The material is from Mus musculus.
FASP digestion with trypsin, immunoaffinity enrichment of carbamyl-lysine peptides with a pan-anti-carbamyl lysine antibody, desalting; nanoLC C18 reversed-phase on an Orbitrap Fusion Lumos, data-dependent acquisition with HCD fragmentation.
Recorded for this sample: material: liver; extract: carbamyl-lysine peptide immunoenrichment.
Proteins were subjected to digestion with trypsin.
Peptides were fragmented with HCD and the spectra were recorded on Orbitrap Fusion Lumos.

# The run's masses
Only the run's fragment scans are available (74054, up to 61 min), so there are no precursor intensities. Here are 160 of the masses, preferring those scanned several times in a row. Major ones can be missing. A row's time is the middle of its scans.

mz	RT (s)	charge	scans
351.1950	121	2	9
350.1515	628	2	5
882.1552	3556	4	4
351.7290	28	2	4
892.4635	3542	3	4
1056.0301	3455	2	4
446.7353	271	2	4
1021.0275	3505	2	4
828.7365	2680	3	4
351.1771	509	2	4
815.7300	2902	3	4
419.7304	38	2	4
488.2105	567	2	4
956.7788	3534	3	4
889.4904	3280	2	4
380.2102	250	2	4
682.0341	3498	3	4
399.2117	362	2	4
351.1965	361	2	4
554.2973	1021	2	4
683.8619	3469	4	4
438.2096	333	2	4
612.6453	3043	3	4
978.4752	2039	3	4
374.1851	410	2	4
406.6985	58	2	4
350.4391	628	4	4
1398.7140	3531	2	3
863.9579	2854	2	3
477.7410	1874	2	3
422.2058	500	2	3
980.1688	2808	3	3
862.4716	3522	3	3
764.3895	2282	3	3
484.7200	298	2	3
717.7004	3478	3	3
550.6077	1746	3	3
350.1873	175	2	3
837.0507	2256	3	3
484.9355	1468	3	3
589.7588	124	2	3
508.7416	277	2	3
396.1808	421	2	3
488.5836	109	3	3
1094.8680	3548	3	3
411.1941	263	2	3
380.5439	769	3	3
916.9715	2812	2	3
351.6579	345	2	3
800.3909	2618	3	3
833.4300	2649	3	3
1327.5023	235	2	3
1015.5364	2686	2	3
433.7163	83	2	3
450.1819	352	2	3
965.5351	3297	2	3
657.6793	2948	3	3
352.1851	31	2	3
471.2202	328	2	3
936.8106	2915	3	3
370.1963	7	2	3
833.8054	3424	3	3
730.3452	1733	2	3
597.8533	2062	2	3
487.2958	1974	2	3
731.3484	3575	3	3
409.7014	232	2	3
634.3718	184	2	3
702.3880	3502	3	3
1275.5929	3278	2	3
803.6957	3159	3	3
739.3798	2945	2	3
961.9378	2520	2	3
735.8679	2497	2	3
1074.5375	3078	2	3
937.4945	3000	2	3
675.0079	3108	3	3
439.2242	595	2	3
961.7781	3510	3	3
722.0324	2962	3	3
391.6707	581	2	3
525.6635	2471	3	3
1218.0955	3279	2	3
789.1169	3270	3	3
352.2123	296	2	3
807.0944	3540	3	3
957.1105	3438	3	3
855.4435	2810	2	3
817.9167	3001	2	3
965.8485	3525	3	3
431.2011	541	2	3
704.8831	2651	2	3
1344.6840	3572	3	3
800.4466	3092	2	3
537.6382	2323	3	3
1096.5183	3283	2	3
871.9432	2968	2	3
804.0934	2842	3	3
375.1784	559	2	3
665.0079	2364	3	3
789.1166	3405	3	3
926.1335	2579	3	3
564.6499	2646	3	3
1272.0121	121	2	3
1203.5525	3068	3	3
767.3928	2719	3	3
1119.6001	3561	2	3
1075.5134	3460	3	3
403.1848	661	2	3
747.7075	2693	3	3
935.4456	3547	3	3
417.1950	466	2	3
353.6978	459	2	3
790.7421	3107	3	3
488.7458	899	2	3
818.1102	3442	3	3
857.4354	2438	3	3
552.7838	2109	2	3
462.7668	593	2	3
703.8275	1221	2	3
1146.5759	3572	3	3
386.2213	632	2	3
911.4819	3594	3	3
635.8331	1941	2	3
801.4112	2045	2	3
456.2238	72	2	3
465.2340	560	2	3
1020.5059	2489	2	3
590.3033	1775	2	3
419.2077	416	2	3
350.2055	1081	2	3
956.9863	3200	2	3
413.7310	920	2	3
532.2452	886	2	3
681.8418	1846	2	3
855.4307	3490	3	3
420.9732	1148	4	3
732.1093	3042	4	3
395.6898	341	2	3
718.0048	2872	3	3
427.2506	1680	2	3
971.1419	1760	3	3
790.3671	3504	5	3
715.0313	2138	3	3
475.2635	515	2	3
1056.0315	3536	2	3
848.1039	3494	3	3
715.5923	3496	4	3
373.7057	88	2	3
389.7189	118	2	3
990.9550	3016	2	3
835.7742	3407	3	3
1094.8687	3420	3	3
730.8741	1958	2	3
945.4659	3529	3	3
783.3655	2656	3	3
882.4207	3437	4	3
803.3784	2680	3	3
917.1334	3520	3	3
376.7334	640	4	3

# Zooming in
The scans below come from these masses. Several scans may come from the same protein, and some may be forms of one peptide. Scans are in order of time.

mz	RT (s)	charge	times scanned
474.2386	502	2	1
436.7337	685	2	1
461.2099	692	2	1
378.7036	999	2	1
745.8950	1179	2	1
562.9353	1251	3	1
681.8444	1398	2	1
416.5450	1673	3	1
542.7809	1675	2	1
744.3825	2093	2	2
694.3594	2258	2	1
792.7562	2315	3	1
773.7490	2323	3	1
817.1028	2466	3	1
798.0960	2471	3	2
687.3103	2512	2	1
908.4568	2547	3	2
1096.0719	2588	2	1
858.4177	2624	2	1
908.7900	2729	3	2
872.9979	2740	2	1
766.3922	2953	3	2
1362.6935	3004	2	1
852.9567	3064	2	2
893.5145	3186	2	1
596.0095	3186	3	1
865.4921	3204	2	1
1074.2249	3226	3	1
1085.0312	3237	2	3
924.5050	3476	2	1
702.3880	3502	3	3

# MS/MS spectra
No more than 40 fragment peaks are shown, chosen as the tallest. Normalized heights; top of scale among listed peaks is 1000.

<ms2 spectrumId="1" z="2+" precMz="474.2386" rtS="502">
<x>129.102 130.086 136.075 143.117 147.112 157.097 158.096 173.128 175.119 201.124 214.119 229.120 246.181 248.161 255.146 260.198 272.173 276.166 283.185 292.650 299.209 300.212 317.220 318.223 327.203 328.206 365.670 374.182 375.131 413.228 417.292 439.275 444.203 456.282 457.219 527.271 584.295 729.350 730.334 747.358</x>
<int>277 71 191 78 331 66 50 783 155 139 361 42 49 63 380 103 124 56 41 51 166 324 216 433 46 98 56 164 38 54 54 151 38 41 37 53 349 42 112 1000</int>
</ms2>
Top candidate: TVYGNHTR
Estimated confidence: 0.99
Runners-up: none close
From: Acetyl-coenzyme A synthetase, cytoplasmic (Acss2, Q9QXG4)
Peak assignments: y6 747.358; a2 173.128; y5 584.295; imm Y 136.075; y6(2+) 374.182; y1 175.119; b2 201.124; y6-NH3 730.334; y2 276.166; y6-NH3(2+) 365.670; y3 413.228; y4 527.271; y5(2+) 292.650; y6-H2O 729.350

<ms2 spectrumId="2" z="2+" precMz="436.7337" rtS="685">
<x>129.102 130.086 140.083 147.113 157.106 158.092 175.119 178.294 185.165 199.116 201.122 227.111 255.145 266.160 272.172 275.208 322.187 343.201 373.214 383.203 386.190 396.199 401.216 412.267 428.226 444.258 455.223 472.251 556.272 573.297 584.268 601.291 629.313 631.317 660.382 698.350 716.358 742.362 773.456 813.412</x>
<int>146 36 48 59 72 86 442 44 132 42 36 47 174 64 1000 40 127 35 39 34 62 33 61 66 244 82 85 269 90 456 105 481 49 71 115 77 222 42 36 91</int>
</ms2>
Top candidate: RSVEEPR
Estimated confidence: 0.99
Runners-up: none close
From: Acetyl-coenzyme A synthetase, cytoplasmic (Acss2, Q9QXG4)
Peak assignments: y2 272.172; b5 601.291; a5 573.297; y1 175.119; b4 472.251; precursor-NH3(2+) 428.226; y6 716.358; y2-NH3 255.145; b5-NH3 584.268; y1-NH3 158.092; b4-NH3 455.223; a4 444.258; b6 698.350; y3 401.216; y5 629.313; b2-NH3 227.111; y3-H2O 383.203

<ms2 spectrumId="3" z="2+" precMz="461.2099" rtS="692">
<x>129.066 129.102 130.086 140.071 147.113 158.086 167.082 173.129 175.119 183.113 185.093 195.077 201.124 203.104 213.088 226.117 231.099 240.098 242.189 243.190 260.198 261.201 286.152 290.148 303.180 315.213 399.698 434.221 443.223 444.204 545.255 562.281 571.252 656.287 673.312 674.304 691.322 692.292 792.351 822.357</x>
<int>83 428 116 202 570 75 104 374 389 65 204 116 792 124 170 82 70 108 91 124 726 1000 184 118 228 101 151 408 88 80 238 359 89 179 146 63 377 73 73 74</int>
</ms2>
Top candidate: ETEQMQR
Estimated confidence: 0.99
Runners-up: none close
From: STE20-like serine/threonine-protein kinase (Slk, O54988)
Peak assignments: y3 434.221; y1 175.119; y5 691.322; y4 562.281; y4-NH3 545.255; y2 303.180; y2-NH3 286.152; b2-H2O 213.088; y5-H2O 673.312; a2 203.104; b2 231.099; y5-NH3 674.304

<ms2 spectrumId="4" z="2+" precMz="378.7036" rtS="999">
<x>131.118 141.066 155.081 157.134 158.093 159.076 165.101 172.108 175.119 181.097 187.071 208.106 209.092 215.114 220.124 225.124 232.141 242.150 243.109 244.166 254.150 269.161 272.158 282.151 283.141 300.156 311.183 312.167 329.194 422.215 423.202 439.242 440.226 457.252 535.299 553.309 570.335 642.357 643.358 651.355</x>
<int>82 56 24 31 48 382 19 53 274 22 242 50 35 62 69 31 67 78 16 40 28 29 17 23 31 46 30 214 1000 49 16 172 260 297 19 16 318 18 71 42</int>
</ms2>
Top candidate: DALQPGR
Estimated confidence: 0.99
Runners-up: none close
From: Fructose-1,6-bisphosphatase 1 (Fbp1, Q9QXD6) (or a close relative)
Peak assignments: y3 329.194; a2 159.076; y5 570.335; y4 457.252; y1 175.119; y4-NH3 440.226; b2 187.071; y3-NH3 312.167; y4-H2O 439.242; int LQ 242.150; y2 232.141; y2-NH3 215.114; y1-NH3 158.093; b3 300.156; int QPG 283.141; y3-H2O 311.183; int PG 155.081; a3 272.158; y5-NH3 553.309

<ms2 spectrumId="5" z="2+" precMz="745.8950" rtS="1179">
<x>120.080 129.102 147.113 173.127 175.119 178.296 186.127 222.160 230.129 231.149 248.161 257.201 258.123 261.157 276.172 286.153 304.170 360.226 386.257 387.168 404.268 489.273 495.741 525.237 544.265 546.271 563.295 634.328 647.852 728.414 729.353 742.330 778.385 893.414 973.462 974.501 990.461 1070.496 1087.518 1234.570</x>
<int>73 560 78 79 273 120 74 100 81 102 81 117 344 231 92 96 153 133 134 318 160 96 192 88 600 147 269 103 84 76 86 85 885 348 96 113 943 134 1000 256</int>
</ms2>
Top candidate: KKFPPDGSAPYGAR
Estimated confidence: 0.99
Runners-up: none close
From: Fructose-1,6-bisphosphatase 1 (Fbp1, Q9QXD6)
Peak assignments: y11 1087.518; y10 990.461; y8 778.385; y11(2+) 544.265; y9 893.414; y1 175.119; y5 563.295; y12 1234.570; y10(2+) 495.741; b3 404.268; y5-NH3 546.271; b3-H2O 386.257; y11-NH3 1070.496; b2 257.201; y6 634.328; y3-NH3 286.153; int KF 276.172; imm F 120.080

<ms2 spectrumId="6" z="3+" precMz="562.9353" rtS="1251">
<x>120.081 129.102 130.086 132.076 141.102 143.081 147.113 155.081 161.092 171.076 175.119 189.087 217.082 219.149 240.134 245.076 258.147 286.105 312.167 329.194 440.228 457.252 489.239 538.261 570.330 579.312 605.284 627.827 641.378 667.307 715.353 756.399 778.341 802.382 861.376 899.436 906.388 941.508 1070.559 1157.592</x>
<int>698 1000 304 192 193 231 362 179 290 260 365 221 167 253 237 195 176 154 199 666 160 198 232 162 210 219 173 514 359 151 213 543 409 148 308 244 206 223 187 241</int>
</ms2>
Relative to scan 4, this peptide measures about 930.39 Da heavier. Shared peaks include that scan's y1, y3, y4 and y5.
Top candidate: STDEPSEK(+57.02)DALQPGR
Estimated confidence: 0.90
Runners-up: none close
From: Fructose-1,6-bisphosphatase 1 (Fbp1, Q9QXD6)
Peak assignments: y3 329.194; y7 756.399; y11(2+) 627.827; y1 175.119; y6 641.378; a2 161.092; b2-H2O 171.076; y10 1157.592; y8 941.508; b2 189.087; y5 570.330; y3-NH3 312.167; y4 457.252; int DE 245.076; y9 1070.559; int PG 155.081; int TD 217.082; y4-NH3 440.228; b3-H2O 286.105

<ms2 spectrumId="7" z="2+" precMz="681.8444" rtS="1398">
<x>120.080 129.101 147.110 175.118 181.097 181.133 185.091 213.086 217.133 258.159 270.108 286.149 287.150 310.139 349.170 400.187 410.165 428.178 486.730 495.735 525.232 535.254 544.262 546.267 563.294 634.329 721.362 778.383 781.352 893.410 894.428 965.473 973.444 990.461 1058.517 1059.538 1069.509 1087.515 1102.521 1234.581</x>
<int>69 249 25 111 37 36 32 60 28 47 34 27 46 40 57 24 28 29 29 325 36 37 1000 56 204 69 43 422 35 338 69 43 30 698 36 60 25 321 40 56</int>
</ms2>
Against scan 5, the neutral mass is about 128.10 Da lighter. The peaks in common include scan 5's y6, y8, y9, y10, y10(2+), y11, y11(2+) and y12.
Top candidate: KFPPDGSAPYGAR
Estimated confidence: 0.99
Runners-up: none close
From: Fructose-1,6-bisphosphatase 1 (Fbp1, Q9QXD6)
Peak assignments: y11(2+) 544.262; y10 990.461; y8 778.383; y9 893.410; y10(2+) 495.735; y11 1087.515; y5 563.294; y1 175.118; y6 634.329; imm F 120.080; int PD 213.086; y5-NH3 546.267; y12 1234.581; b2-H2O 258.159; y7 721.362; int PPD 310.139; y11-H2O(2+) 535.254; int PPDGSA 525.232; int PDG 270.108; int PD-CO 185.091; y10-NH3 973.444; int PDGSA 428.178; y10-H2O(2+) 486.730; y3-NH3 286.149; y11-H2O 1069.509

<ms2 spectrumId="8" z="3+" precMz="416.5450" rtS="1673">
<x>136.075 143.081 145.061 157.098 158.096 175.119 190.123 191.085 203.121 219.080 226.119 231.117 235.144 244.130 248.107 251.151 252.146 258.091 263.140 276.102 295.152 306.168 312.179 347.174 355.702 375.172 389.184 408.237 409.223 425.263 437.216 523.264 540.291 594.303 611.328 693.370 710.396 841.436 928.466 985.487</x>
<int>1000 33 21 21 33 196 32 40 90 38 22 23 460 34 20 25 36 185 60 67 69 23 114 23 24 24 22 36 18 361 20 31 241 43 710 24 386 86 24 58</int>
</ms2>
Top candidate: YVGSMVADIHR
Estimated confidence: 0.99
Runners-up: none close
From: Fructose-1,6-bisphosphatase 1 (Fbp1, Q9QXD6)
Peak assignments: imm Y 136.075; y5 611.328; a2 235.144; y6 710.396; y3 425.263; y4 540.291; y1 175.119; int GSM-H2O 258.091; y2 312.179; int MV-CO 203.121; y7 841.436; y2-NH3 295.152; int GSM 276.102; b2 263.140; y9 985.487; y5-NH3 594.303; int SM-CO 191.085; int SM 219.080; y3-NH3 408.237; int VGS 244.130; y4-NH3 523.264; int IH 251.151; y8 928.466; y6-NH3 693.370; int VGSM 375.172; y6(2+) 355.702; y5(2+) 306.168; int MV 231.117; b4-H2O 389.184; int VGS-H2O 226.119; int VG 157.098; int GS 145.061; int ADIH 437.216

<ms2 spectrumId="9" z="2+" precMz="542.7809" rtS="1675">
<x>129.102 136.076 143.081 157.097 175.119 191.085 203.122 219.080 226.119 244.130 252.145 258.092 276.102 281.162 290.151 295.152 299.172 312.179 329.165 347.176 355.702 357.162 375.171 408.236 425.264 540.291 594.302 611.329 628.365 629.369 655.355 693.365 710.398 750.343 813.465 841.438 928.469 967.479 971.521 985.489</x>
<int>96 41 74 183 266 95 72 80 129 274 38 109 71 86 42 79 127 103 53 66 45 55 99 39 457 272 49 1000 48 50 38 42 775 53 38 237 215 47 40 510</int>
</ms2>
Relative to scan 8, the neutral mass is about 163.07 Da lighter. Shared peaks include scan 8's y3, y4, y5, y6, y6(2+), y7, y8 and y9.
Top candidate: VGSMVADIHR
Estimated confidence: 0.99
Runners-up: none close
From: Fructose-1,6-bisphosphatase 1 (Fbp1, Q9QXD6)
Peak assignments: y5 611.329; y6 710.398; y9 985.489; y3 425.264; b3 244.130; y4 540.291; y1 175.119; y7 841.438; y8 928.469; b2 157.097; b3-H2O 226.119; int GSM-H2O 258.092; y2 312.179; b4 375.171; a2 129.102; int SM-CO 191.085; int SM 219.080; y2-NH3 295.152; int GSM 276.102; a4 347.176; b4-H2O 357.162; y5-NH3 594.302; y9-H2O 967.479; y6(2+) 355.702; y6-NH3 693.365; y3-NH3 408.236

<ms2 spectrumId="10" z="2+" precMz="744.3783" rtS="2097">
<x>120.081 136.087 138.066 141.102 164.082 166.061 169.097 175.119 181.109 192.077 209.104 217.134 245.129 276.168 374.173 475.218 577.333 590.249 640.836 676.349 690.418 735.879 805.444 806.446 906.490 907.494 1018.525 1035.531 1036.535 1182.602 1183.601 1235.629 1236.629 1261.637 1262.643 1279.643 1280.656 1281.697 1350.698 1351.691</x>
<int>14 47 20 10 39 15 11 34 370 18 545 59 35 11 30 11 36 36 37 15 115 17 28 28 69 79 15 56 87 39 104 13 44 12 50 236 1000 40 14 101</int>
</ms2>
Top candidate: HAPFETDISTLTR
Estimated confidence: 0.99
Runners-up: none close
From: Fructose-1,6-bisphosphatase 1 (Fbp1, Q9QXD6)
Peak assignments: b2 209.104; a2 181.109; y11 1279.643; y6 690.418; y8 isotope 907.494; y8 906.490; int PF-CO 217.134; y9 1035.531; y10 1182.602; int PFETD 590.249; y5 577.333; int PF 245.129; y1 175.119; int PFE 374.173; y7 isotope 806.446; y7 805.444; y12 1350.698; imm F 120.081; y11-H2O 1261.637; int AP 169.097; int PFET 475.218; y2 276.168; int AP-CO 141.102

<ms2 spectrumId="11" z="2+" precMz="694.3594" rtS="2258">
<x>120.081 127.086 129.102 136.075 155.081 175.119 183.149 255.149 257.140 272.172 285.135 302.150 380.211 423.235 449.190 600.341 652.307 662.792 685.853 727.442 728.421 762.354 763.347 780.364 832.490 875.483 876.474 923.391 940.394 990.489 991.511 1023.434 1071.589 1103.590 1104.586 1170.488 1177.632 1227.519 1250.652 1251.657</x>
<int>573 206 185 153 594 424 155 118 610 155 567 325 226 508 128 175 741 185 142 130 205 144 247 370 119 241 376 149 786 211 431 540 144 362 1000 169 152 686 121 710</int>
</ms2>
Top candidate: HFLDFQGSAIPR
Estimated confidence: 0.99
Runners-up: none close
From: Prostaglandin reductase-3 (Ptgr3, Q8BGC4)
Peak assignments: a2 257.140; imm F 120.081; b2 285.135; y1 175.119; y10 1103.590; y8 875.483; b3-H2O 380.211; y9 990.489; y6 600.341; y2 272.172; precursor-NH3(2+) 685.853; y11 1250.652; y2-NH3 255.149

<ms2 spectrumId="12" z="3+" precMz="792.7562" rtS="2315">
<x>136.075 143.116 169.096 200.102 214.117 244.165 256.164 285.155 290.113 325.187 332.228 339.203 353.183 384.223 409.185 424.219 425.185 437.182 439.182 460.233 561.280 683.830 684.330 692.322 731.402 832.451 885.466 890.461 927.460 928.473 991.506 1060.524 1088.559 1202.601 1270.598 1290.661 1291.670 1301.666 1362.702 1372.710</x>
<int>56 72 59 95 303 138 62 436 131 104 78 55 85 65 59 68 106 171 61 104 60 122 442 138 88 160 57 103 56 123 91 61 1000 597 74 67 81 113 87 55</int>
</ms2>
Top candidate: QAGIAQLYGIAGSTNVTGDQVK(+57.02)K
Estimated confidence: 0.35
Runners-up: none close
From: Fructose-1,6-bisphosphatase 1 (Fbp1, Q9QXD6), if the peptide is right
Peak assignments: y7 832.451; b2 200.102; y6 731.402; b4-NH3 353.183; y12 isotope 1291.670; y2 332.228; b5-NH3 424.219; y12 1290.661; imm Y 136.075

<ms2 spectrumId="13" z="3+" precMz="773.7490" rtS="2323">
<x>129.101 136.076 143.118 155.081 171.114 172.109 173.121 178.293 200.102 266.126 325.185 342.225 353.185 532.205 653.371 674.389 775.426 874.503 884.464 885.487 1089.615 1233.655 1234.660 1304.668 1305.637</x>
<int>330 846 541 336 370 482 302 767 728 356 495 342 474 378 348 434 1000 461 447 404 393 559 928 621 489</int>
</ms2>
Top candidate: QAGIAQLYGIAGSTNVTGDQVKK
Estimated confidence: 0.90
Runners-up: none close
From: Fructose-1,6-bisphosphatase 1 (Fbp1, Q9QXD6)
Peak assignments: y7 775.426; imm Y 136.076; b2 200.102; y13 1304.668; y12 1233.655; int GI-CO 143.118; a2 172.109; b4-NH3 353.185; y8 874.503; b9-H2O 884.464; y6 674.389; int GI 171.114; y1-H2O 129.101

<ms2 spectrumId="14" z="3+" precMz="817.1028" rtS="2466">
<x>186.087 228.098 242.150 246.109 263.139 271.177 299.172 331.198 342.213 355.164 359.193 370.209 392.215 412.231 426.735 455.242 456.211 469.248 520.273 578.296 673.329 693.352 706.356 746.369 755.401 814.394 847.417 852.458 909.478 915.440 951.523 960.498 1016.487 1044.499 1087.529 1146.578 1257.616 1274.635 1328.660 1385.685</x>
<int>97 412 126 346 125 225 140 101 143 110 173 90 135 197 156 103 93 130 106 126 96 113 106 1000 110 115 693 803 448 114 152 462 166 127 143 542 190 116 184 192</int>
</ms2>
Top candidate: AGGLATTGDK(+57.02)DILDIVPTEIHQK
Estimated confidence: 0.40
Runners-up: none close
From: Fructose-1,6-bisphosphatase 1 (Fbp1, Q9QXD6), if the peptide is right
Peak assignments: y7 852.458; a4 271.177; y3 412.231; b14 1385.685; y7(2+) 426.735; y8 951.523; a5 342.213; b4 299.172; b11 1044.499; int PTEIH 578.296; int GLA 242.150; b14(2+) 693.352; y6 755.401; int PTEIHQ 706.356; b3 186.087; b5 370.209

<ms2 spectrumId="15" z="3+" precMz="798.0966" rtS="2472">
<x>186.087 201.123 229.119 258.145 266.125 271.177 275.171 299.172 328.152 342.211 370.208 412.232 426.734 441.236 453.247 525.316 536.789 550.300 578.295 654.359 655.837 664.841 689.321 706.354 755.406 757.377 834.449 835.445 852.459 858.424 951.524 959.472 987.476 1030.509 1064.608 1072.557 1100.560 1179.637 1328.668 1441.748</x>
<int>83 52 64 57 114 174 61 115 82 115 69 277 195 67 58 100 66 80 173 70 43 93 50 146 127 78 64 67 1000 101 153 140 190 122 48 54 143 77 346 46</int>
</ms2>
Top candidate: AGGLATTGDKDILDIVPTEIHQK
Estimated confidence: 0.99
Runners-up: none close
From: Fructose-1,6-bisphosphatase 1 (Fbp1, Q9QXD6)
Peak assignments: y7 852.459; b14 1328.668; y3 412.232; y7(2+) 426.734; b11 987.476; a4 271.177; int PTEIH 578.295; y8 951.524; int PTEIHQ 706.354; b12 1100.560; y6 755.406; b4 299.172; a5 342.211; int HQ 266.125; y4 525.316; b14(2+) 664.841; b3 186.087; int PTE 328.152; y10 1179.637; y5 654.359; b5 370.208; int PTEI 441.236; y7-H2O isotope 835.445; y7-H2O 834.449; int DI 229.119; y2 275.171; b6-H2O 453.247; y2-NH3 258.145; int DI-CO 201.123; y9 1064.608; b15 1441.748; b14-H2O(2+) 655.837

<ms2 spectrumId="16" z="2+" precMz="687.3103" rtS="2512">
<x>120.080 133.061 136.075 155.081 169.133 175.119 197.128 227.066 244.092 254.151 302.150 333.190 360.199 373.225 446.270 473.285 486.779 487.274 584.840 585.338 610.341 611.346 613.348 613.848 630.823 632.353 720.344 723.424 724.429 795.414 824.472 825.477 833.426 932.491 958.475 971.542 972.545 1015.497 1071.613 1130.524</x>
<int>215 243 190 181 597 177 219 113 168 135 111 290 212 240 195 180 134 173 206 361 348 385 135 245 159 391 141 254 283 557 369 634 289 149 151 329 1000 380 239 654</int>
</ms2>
Top candidate: DQDGYYWITGR
Estimated confidence: 0.99
Runners-up: none close
From: Acetyl-coenzyme A synthetase, cytoplasmic (Acss2, Q9QXG4)
Peak assignments: y9 1130.524; y6 795.414; y5 632.353; y8 1015.497; y3 333.190; y4 446.270; imm Y 136.075; y1 175.119; b2 244.092; y7 958.475; b2-NH3 227.066

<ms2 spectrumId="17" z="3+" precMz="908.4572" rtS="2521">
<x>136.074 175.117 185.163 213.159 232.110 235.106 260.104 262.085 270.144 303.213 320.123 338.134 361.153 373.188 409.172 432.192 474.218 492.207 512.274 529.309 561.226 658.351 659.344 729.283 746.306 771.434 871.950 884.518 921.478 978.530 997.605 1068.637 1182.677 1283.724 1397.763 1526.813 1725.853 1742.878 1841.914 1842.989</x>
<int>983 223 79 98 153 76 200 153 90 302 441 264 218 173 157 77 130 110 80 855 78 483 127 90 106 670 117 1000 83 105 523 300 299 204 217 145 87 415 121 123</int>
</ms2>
Top candidate: SSYATC(+57.02)VLVSEENTNAIIIEPEKR
Estimated confidence: 0.99
Runners-up: none close
From: Fructose-1,6-bisphosphatase 1 (Fbp1, Q9QXD6)
Peak assignments: y7 884.518; imm Y 136.074; y4 529.309; y6 771.434; y8 997.605; y5 658.351; b3-H2O 320.123; y15 1742.878; y2 303.213; y9 1068.637; y10 1182.677; b3 338.134; y1 175.117; int TC(+57.02)V 361.153; y12 1397.763; y11 1283.724; int C(+57.02)V 260.104; int C(+57.02)VL 373.188; b4 409.172; int C(+57.02)V-CO 232.110; int TC(+57.02) 262.085; y13 1526.813; y15(2+) 871.950; b5-H2O 492.207; int VL 213.159; y15-NH3 1725.853; y16(2+) 921.478; y4-NH3 512.274; int VL-CO 185.163; int ATC(+57.02)V 432.192; int YA 235.106

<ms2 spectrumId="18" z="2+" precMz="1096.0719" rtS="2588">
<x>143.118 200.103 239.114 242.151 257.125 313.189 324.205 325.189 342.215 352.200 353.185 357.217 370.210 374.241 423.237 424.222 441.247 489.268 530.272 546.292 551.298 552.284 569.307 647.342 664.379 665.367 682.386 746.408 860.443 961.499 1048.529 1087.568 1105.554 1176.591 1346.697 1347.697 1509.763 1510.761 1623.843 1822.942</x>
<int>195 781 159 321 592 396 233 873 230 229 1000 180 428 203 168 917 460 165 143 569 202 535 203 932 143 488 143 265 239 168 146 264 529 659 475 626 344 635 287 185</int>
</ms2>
Compared with scan 13, this peptide measures about 128.10 Da lighter. The peaks in common include scan 13's b2. Moved by the same mass: that scan's y6 to 546.292 (y5 here), y7 to 647.342 (y6 here), y8 to 746.408 (y7 here), y12 to 1105.554 (y11 here), y13 to 1176.591 (y12 here).
Top candidate: QAGIAQLYGIAGSTNVTGDQVK
Estimated confidence: 0.99
Runners-up: none close
From: Fructose-1,6-bisphosphatase 1 (Fbp1, Q9QXD6)
Peak assignments: b4-NH3 353.185; y6 647.342; b5-NH3 424.222; b2 200.103; y12 1176.591; y14 isotope 1347.697; b3 257.125; y5 546.292; b6-NH3 552.284; y11 1105.554; b7-NH3 665.367; y14 1346.697; b5 441.247; b4 370.210; int IAQ 313.189; y15 1509.763; int QL 242.151; y7 746.408; precursor-NH3(2+) 1087.568; y8 860.443; a4 342.215; b4-H2O 352.200; b6 569.307; y3 374.241; b6-H2O 551.298; y3-NH3 357.217; y9 961.499; b5-H2O 423.237; y4 489.268; b3-H2O 239.114; y10 1048.529; b7 682.386; b7-H2O 664.379

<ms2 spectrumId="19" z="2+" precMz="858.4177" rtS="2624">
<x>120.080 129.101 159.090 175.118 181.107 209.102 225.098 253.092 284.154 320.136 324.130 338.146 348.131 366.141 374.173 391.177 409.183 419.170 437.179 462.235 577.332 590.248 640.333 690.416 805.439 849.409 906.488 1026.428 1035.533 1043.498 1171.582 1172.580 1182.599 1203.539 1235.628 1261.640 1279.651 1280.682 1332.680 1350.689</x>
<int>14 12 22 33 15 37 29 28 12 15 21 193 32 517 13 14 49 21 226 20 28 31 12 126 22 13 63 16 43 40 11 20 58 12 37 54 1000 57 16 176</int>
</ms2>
Against scan 10, this peptide measures about 228.08 Da heavier. The peaks in common include that scan's y5, y6, y7, y8, y9, y10, y11 and y12.
Top candidate: (+43.01)-ANHAPFETDISTLTR
Estimated confidence: 0.80
Runners-up: none close
From: Fructose-1,6-bisphosphatase 1 (Fbp1, Q9QXD6), if the peptide is right
Peak assignments: y11 1279.651; y12 1350.689; y6 690.416; y8 906.488; y10 1182.599; y11-H2O 1261.640; y9 1035.533; int HA 209.102; y1 175.118; int PFETD 590.248; y5 577.332; y7 805.439; b9 1026.428; y12-H2O 1332.680; int HA-CO 181.107; imm F 120.080; precursor-H2O(2+) 849.409; int PFE 374.173; y11(2+) 640.333

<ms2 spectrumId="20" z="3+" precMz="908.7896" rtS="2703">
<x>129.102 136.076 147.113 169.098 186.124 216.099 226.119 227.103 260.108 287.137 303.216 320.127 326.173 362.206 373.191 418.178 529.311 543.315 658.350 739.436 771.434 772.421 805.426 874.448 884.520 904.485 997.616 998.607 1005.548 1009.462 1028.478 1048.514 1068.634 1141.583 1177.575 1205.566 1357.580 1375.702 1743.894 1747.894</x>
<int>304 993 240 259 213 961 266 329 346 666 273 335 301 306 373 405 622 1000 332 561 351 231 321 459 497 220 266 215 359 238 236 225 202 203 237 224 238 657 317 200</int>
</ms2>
Top candidate: SSYATC(+57.02)VLVSEENTNAIIIEPEKR isolated at M+1
Estimated confidence: 0.55
Runners-up: SSYATC(+57.02)VLVSEENTN(+0.98)AIIIEPEKR (0.15); SSYATC(+57.02)VLVSEEN(+0.98)TNAIIIEPEKR (0.15)
From: Fructose-1,6-bisphosphatase 1 (Fbp1, Q9QXD6)
Peak assignments, taking the likeliest candidate: imm Y 136.076; int TNA 287.137; y4 529.311; y7 884.520; int C(+57.02)VL 373.191; y6 771.434; b3-H2O 320.127; y5 658.350; y2 303.216; y8 997.616; y9 1068.634

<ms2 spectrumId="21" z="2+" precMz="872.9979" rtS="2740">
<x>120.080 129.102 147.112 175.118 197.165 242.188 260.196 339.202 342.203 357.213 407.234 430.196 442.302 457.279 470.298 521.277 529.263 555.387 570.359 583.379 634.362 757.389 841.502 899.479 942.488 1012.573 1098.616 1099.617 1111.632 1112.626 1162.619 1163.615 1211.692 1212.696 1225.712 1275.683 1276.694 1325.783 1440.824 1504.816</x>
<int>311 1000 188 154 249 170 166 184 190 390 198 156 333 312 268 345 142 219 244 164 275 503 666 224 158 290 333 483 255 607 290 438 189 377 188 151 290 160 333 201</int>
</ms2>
Top candidate: KLDILSNDLVINM(+15.99)LK
Estimated confidence: 0.99
Runners-up: none close
From: Fructose-1,6-bisphosphatase 1 (Fbp1, Q9QXD6)
Peak assignments: y1-H2O 129.102; b3 357.213; y4 521.277; a4 442.302; y10-CH4SO 1098.616; y4-CH4SO 457.279; b9 1012.573; y10 1162.619; y5 634.362; b4 470.298; b10 1111.632; y5-CH4SO 570.359; b8 899.479; a5 555.387; y3 407.234; int LDI 342.203; y11-CH4SO 1211.692; y1 147.112; b3-H2O 339.202; b2 242.188; y2 260.196; b5 583.379; int LSND 430.196; y11 1275.683

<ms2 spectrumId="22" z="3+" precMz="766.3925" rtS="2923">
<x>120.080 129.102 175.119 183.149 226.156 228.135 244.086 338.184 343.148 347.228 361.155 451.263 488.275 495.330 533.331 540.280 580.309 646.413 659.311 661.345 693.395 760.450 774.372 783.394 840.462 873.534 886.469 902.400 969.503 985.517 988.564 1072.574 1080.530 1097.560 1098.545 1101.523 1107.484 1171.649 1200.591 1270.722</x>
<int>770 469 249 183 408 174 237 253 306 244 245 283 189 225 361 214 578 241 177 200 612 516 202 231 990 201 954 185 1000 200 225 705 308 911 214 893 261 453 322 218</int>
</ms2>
Top candidate: KAPVVMGSSEDVQEFLEIYR
Estimated confidence: 0.90
Runners-up: none close
From: Fructose-1,6-bisphosphatase 1 (Fbp1, Q9QXD6)
Peak assignments: y7 969.503; y6 840.462; y8 1097.560; b11 1101.523; imm F 120.080; y5 693.395; y4 580.309; b12 1200.591; y8-NH3 1080.530; y3 451.263; y2 338.184; y1 175.119; b5 495.330; y8-H2O(2+) 540.280; int VQ 228.135

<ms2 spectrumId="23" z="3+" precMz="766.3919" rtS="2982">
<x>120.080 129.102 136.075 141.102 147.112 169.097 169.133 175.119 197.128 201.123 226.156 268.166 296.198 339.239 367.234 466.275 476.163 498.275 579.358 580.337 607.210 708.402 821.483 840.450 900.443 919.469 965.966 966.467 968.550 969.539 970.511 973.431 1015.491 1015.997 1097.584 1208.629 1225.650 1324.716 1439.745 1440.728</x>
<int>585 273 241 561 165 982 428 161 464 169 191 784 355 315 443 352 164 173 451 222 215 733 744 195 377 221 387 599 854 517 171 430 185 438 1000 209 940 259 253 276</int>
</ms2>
Top candidate: APVVMGSSEDVQEFLEIYRK
Estimated confidence: 0.90
Runners-up: none close
From: Fructose-1,6-bisphosphatase 1 (Fbp1, Q9QXD6)
Peak assignments: y8 1097.584; b2 169.097; y9 1225.650; y7 968.550; b3 268.166; y6 821.483; y5 708.402; y16(2+) isotope 966.467; imm F 120.080; a2 141.102; int PV 197.128; y4 579.358; b4 367.234; y17(2+) isotope 1015.997; b10 973.431; int PV-CO 169.133; y16(2+) 965.966; y15(2+) 900.443; int PVV 296.198; y3 466.275; a4 339.239; y1-H2O 129.102; y10 1324.716; y11 1439.745; imm Y 136.075; y9-NH3 1208.629; y17(2+) 1015.491; b5 498.275; y1 147.112

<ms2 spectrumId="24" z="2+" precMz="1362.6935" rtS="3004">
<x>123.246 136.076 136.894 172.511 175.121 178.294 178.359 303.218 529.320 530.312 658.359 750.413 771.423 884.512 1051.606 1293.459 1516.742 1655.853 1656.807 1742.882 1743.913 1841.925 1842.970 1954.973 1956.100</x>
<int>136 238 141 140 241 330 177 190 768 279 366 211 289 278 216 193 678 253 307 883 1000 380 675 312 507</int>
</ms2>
Top candidate: SSYATC(+57.02)VLVSEENTNAIIIEPEKR isolated at M+1
Estimated confidence: 0.90
Runners-up: none close
From: Fructose-1,6-bisphosphatase 1 (Fbp1, Q9QXD6)
Peak assignments: y15 1742.882; y4 529.320; y16 1841.925; y5 658.359; y6 771.423; y7 884.512; y14 1655.853; y1 175.121; imm Y 136.076; y9-NH3 1051.606; y2 303.218

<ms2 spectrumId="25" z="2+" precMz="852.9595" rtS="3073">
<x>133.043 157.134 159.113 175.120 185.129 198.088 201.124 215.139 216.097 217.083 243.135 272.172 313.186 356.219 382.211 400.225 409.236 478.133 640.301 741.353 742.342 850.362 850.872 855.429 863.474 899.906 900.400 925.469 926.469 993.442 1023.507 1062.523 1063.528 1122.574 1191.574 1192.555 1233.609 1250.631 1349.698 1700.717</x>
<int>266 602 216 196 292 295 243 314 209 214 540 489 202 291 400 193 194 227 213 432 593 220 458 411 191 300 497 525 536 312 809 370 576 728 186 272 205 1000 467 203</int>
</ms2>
Top candidate: ELLVQVC(+57.02)QFSNVLR
Estimated confidence: 0.99
Runners-up: none close
From: Acetyl-coenzyme A synthetase, cytoplasmic (Acss2, Q9QXG4)
Peak assignments: y10 1250.631; y8 1023.507; y9 1122.574; b2 243.135; y11 1349.698; a2 215.139; b3 356.219; imm C(cam) 133.043; y10-NH3 1233.609; y1 175.120; y7 863.474
Apparently also in the isolation window: AIQSLTDTC(+57.02)SDDLSVVTDC(+57.02)MEHALTAC(+57.02)HPR (4+, m/z 851.63): b2 185.129; y2 272.172; b3 313.186; y5 640.301; y6 741.353; y8 925.469; y9 1062.523; y10 1191.574

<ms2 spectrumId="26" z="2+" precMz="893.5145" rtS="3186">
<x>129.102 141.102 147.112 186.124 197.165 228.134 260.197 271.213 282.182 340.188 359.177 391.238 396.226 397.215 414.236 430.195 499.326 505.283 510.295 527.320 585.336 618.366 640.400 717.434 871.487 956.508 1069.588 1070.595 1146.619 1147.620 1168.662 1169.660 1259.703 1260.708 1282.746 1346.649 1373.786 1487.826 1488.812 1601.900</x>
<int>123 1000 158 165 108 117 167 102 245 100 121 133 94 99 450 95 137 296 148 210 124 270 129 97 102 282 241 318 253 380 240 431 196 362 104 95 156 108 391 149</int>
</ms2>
Top candidate: K(+57.02)LDILSNDLVINMLK
Estimated confidence: 0.80
Runners-up: (+57.02)-KLDILSNDLVINMLK (0.10)
These differ only in where the modification sits.
From: Fructose-1,6-bisphosphatase 1 (Fbp1, Q9QXD6)
Peak assignments, taking the likeliest candidate: b3 414.236; b9 isotope 1070.595; y4 505.283; b8 956.508; y5 618.366; y10 1146.619; b2-NH3 282.182; b9 1069.588; b10 1168.662; b4 527.320; y11 1259.703; y2 260.197; y1 147.112; b4-NH3 510.295; a4 499.326; y3 391.238; b5 640.400; y1-H2O 129.102; int INM 359.177; int IN 228.134; y13 1487.826; a2 271.213; b3-NH3 397.215; y6 717.434; int LSND 430.195; b3-H2O 396.226

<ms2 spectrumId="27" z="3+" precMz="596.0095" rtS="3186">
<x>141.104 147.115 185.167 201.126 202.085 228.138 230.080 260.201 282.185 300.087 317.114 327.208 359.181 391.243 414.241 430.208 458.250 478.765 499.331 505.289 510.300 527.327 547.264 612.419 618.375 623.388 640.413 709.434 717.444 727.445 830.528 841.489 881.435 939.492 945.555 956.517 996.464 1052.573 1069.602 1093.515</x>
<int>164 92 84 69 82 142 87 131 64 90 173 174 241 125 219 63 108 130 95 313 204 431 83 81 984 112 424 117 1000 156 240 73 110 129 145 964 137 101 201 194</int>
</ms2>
Top candidate: K(+57.02)LDILSNDLVINMLK
Estimated confidence: 0.35
Runners-up: (+57.02)-KLDILSNDLVINMLK (0.35)
These differ only in where the modification sits.
From: Fructose-1,6-bisphosphatase 1 (Fbp1, Q9QXD6), if the peptide is right
Peak assignments, taking the likeliest candidate: y6 717.444; y5 618.375; b8 956.517; b4 527.327; b5 640.413; y4 505.289; int INM 359.181; y7 830.528; b3 414.241; b4-NH3 510.300; b9 1069.602; int VIN 327.208; int SND 317.114; b2-H2O(2+) 141.104; b6 727.445; y8 945.555; int IN 228.138; y2 260.201; b8(2+) 478.765; b8-NH3 939.492; y3 391.243; b6-H2O 709.434; b5-NH3 623.388; int VINM 458.250; b9-NH3 1052.573; a4 499.331; y1 147.115; int ND 230.080; int SN 202.085; a5 612.419; b7 841.489; int LS 201.126; b2-NH3 282.185

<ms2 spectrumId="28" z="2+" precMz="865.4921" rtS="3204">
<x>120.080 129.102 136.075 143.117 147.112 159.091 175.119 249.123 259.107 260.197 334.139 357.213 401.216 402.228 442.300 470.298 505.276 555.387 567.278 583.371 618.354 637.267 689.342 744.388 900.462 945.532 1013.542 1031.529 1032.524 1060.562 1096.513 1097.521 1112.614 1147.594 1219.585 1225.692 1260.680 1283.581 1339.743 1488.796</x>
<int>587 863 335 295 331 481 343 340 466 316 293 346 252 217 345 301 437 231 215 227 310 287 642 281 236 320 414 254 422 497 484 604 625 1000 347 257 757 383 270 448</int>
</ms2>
Relative to scan 21, this peptide measures about 15.01 Da lighter. The peaks in common include scan 21's b3, b4, b5, y1 and y2. Moved by the same mass: scan 21's y10 to 1147.594, y11 to 1260.680.
Top candidate: KLDILSN(+0.98)DLVINMLK
Estimated confidence: 0.98
Runners-up: none close
From: Fructose-1,6-bisphosphatase 1 (Fbp1, Q9QXD6)
Peak assignments: y10 1147.594; y1-H2O 129.102; y11 1260.680; b10 1112.614; y9 1060.562; y13 1488.796; y4 505.276; b9 1013.542; b3 357.213; a4 442.300; y1 147.112; y8 945.532; y2 260.197; y5 618.354; b4 470.298; b12 1339.743; b11 1225.692; b8 900.462; a5 555.387; b5 583.371

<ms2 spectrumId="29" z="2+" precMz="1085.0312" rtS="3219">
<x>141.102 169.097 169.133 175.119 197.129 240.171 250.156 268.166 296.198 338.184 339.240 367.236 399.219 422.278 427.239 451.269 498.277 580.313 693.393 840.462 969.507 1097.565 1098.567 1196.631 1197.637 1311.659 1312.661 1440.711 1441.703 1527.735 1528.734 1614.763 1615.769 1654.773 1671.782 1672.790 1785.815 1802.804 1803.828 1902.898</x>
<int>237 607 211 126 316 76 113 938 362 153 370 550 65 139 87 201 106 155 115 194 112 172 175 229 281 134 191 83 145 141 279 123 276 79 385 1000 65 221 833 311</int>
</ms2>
Against scan 23, the neutral mass is about 128.11 Da lighter. The peaks in common include that scan's b2, b3, b4 and b5. Shifted by that mass: scan 23's y6 to 693.393 (y5 here), y7 to 840.462 (y6 here), y9 to 1097.565 (y8 here), y10 to 1196.631 (y9 here), y11 to 1311.659 (y10 here).
Top candidate: APVVMGSSEDVQEFLEIYR
Estimated confidence: 0.99
Runners-up: none close
From: Fructose-1,6-bisphosphatase 1 (Fbp1, Q9QXD6)
Peak assignments: b3 268.166; b2 169.097; b4 367.236; y14 1671.782; a4 339.240; int PVV 296.198; int PV 197.129; y9 isotope 1197.637; a2 141.102; y9 1196.631; y15 1802.804; int PV-CO 169.133; y3 451.269; y6 840.462; y10 isotope 1312.661; y8 isotope 1098.567; y8 1097.565; y4 580.313; y2 338.184; y11 isotope 1441.703; y12 1527.735; y10 1311.659; y1 175.119; y13 1614.763; y5 693.393; b3-H2O 250.156; y7 969.507; b5 498.277; int PVVM 427.239; y11 1440.711; y14-NH3 1654.773; a3 240.171; y15-NH3 1785.815

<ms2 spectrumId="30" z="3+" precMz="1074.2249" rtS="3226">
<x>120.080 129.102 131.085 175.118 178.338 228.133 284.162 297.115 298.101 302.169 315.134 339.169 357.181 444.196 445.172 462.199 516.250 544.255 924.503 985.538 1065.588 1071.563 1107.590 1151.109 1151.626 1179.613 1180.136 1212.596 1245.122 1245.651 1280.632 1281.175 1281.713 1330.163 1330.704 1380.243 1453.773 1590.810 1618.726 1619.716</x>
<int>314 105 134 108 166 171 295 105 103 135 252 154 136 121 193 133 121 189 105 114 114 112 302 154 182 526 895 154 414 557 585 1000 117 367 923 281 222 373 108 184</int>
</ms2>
Top candidate: QGEFVVAMGSPFALQN(+0.98)TITSGIVSSAQRPAR
Estimated confidence: 0.55
Runners-up: QGEFVVAMGSPFALQ(+0.98)NTITSGIVSSAQRPAR (0.25)
These differ only in where the modification sits.
From: Serine protease HTRA2, mitochondrial (Htra2, Q9JIY5), if the peptide is right
Peak assignments, taking the likeliest candidate: y25(2+) 1281.175; y26(2+) 1330.704; y23(2+) 1180.136; y24(2+) 1245.651; imm F 120.080; y27(2+) 1380.243; b3 315.134; y28(2+) 1453.773; b4-NH3 445.172; b5-NH3 544.255; y22(2+) 1151.626; int LQN(+0.98) 357.181; b4 462.199; b4-H2O 444.196; y1 175.118; b3-NH3 298.101

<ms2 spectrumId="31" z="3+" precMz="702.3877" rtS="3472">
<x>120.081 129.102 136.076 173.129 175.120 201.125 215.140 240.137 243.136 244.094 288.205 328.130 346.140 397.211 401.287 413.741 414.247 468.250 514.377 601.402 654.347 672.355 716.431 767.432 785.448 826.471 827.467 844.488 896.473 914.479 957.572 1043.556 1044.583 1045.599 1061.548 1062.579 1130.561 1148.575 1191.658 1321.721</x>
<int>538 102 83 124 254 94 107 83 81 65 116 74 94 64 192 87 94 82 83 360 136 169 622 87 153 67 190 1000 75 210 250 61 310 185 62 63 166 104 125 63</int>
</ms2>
Top candidate: EKLDSVIEFSIQDSLLIR
Estimated confidence: 0.99
Runners-up: none close
From: Adenylate kinase 2, mitochondrial (Ak2, Q9WTP6)
Peak assignments: y7 844.488; y6 716.431; imm F 120.081; y5 601.402; y1 175.120; y8 957.572; b8 914.479; y3 401.287; y7-NH3 827.467; b6 672.355; b10-H2O 1130.561; b7 785.448; b6-H2O 654.347; y10 1191.658; int SI-CO 173.129; y2 288.205; b10 1148.575; int SI 201.125; y7-H2O(2+) 413.741; b7-H2O 767.432; y4 514.377; b2-H2O 240.137; b4-H2O 468.250; b8-H2O 896.473; y7-H2O 826.471; int QD 244.094; b9 1061.548; b9-H2O 1043.556

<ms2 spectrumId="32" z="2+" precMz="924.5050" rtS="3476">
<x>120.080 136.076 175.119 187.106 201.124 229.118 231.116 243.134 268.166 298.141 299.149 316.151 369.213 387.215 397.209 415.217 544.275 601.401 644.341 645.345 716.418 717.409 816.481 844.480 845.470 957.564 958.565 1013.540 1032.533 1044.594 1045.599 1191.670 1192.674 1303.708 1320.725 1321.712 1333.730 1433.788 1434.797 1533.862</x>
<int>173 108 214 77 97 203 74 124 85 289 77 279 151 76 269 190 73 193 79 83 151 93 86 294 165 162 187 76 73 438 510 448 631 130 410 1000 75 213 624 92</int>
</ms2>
Compared with scan 31, this peptide measures about 257.15 Da lighter. Shared peaks include scan 31's y1, y5, y6, y7, y8 and y10. Moved by the same mass: scan 31's b6 to 415.217 (b4 here).
Top candidate: LDSVIEFSIQDSLLIR
Estimated confidence: 0.90
Runners-up: none close
From: Adenylate kinase 2, mitochondrial (Ak2, Q9WTP6)
Peak assignments: y10 isotope 1192.674; y9 isotope 1045.599; y10 1191.670; y9 1044.594; y11 1320.725; y7 844.480; b3-H2O 298.141; b3 316.151; b4-H2O 397.209; y1 175.119; y12 1433.788; b2 229.118; y5 601.401; b4 415.217; y8 isotope 958.565; imm F 120.080; y8 957.564; y6 716.418; y11-NH3 1303.708; int IE 243.134; a2 201.124; y12(2+) 717.409; int SV 187.106

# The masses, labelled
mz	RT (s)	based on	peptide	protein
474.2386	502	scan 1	TVYGNHTR	Acss2
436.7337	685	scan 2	RSVEEPR	Acss2
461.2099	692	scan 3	ETEQMQR	Slk
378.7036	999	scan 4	DALQPGR	Fbp1 (or a close relative)
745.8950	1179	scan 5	KKFPPDGSAPYGAR	Fbp1
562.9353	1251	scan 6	STDEPSEK(+57.02)DALQPGR	Fbp1
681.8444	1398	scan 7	KFPPDGSAPYGAR	Fbp1
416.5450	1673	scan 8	YVGSMVADIHR	Fbp1
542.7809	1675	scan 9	VGSMVADIHR	Fbp1
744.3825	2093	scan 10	HAPFETDISTLTR	Fbp1
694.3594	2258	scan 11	HFLDFQGSAIPR	Ptgr3
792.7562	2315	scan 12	QAGIAQLYGIAGSTNVTGDQVK(+57.02)K (only a guess)	Fbp1, if the peptide is right
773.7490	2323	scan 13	QAGIAQLYGIAGSTNVTGDQVKK	Fbp1
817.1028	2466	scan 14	AGGLATTGDK(+57.02)DILDIVPTEIHQK (only a guess)	Fbp1, if the peptide is right
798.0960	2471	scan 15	AGGLATTGDKDILDIVPTEIHQK	Fbp1
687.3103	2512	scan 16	DQDGYYWITGR	Acss2
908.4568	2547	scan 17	SSYATC(+57.02)VLVSEENTNAIIIEPEKR	Fbp1
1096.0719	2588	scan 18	QAGIAQLYGIAGSTNVTGDQVK	Fbp1
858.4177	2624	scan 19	(+43.01)-ANHAPFETDISTLTR (uncertain)	Fbp1, if the peptide is right
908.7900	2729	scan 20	SSYATC(+57.02)VLVSEENTNAIIIEPEKR isolated at M+1 (modification uncertain)	Fbp1
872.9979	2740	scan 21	KLDILSNDLVINM(+15.99)LK	Fbp1
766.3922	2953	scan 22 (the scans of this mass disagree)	KAPVVMGSSEDVQEFLEIYR	Fbp1
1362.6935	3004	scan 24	SSYATC(+57.02)VLVSEENTNAIIIEPEKR isolated at M+1	Fbp1
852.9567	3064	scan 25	ELLVQVC(+57.02)QFSNVLR	Acss2
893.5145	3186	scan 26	K(+57.02)LDILSNDLVINMLK (site uncertain)	Fbp1
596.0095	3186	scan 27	K(+57.02)LDILSNDLVINMLK (only a guess)	Fbp1, if the peptide is right
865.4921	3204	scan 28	KLDILSN(+0.98)DLVINMLK	Fbp1
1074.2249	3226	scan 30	QGEFVVAMGSPFALQN(+0.98)TITSGIVSSAQRPAR (uncertain)	Htra2, if the peptide is right
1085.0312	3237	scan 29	APVVMGSSEDVQEFLEIYR	Fbp1
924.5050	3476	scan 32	LDSVIEFSIQDSLLIR	Ak2
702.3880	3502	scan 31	EKLDSVIEFSIQDSLLIR	Ak2

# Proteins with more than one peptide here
- Scans 1, 2, 16 and 25: 4 peptides of Acetyl-coenzyme A synthetase, cytoplasmic (Acss2, Q9QXG4). These scans cover residues 53-59, 140-153, 528-535 and 557-567 of its 701 residues.
- Scans 4, 5, 6, 7, 8, 9, 10, 13, 15, 17, 18, 20, 21, 22, 23, 24, 26, 28 and 29: 15 peptides of Fructose-1,6-bisphosphatase 1 (Fbp1, Q9QXD6). These scans cover residues 4-16, 51-111, 144-158, 231-255 and 292-334 of its 338 residues. 1 of the peptides could also come from a close relative. Scans 12, 14, 19 and 27 may belong here too.
- Scans 31 and 32: 2 peptides of Adenylate kinase 2, mitochondrial (Ak2, Q9WTP6). These scans cover residues 120-137 of its 239 residues.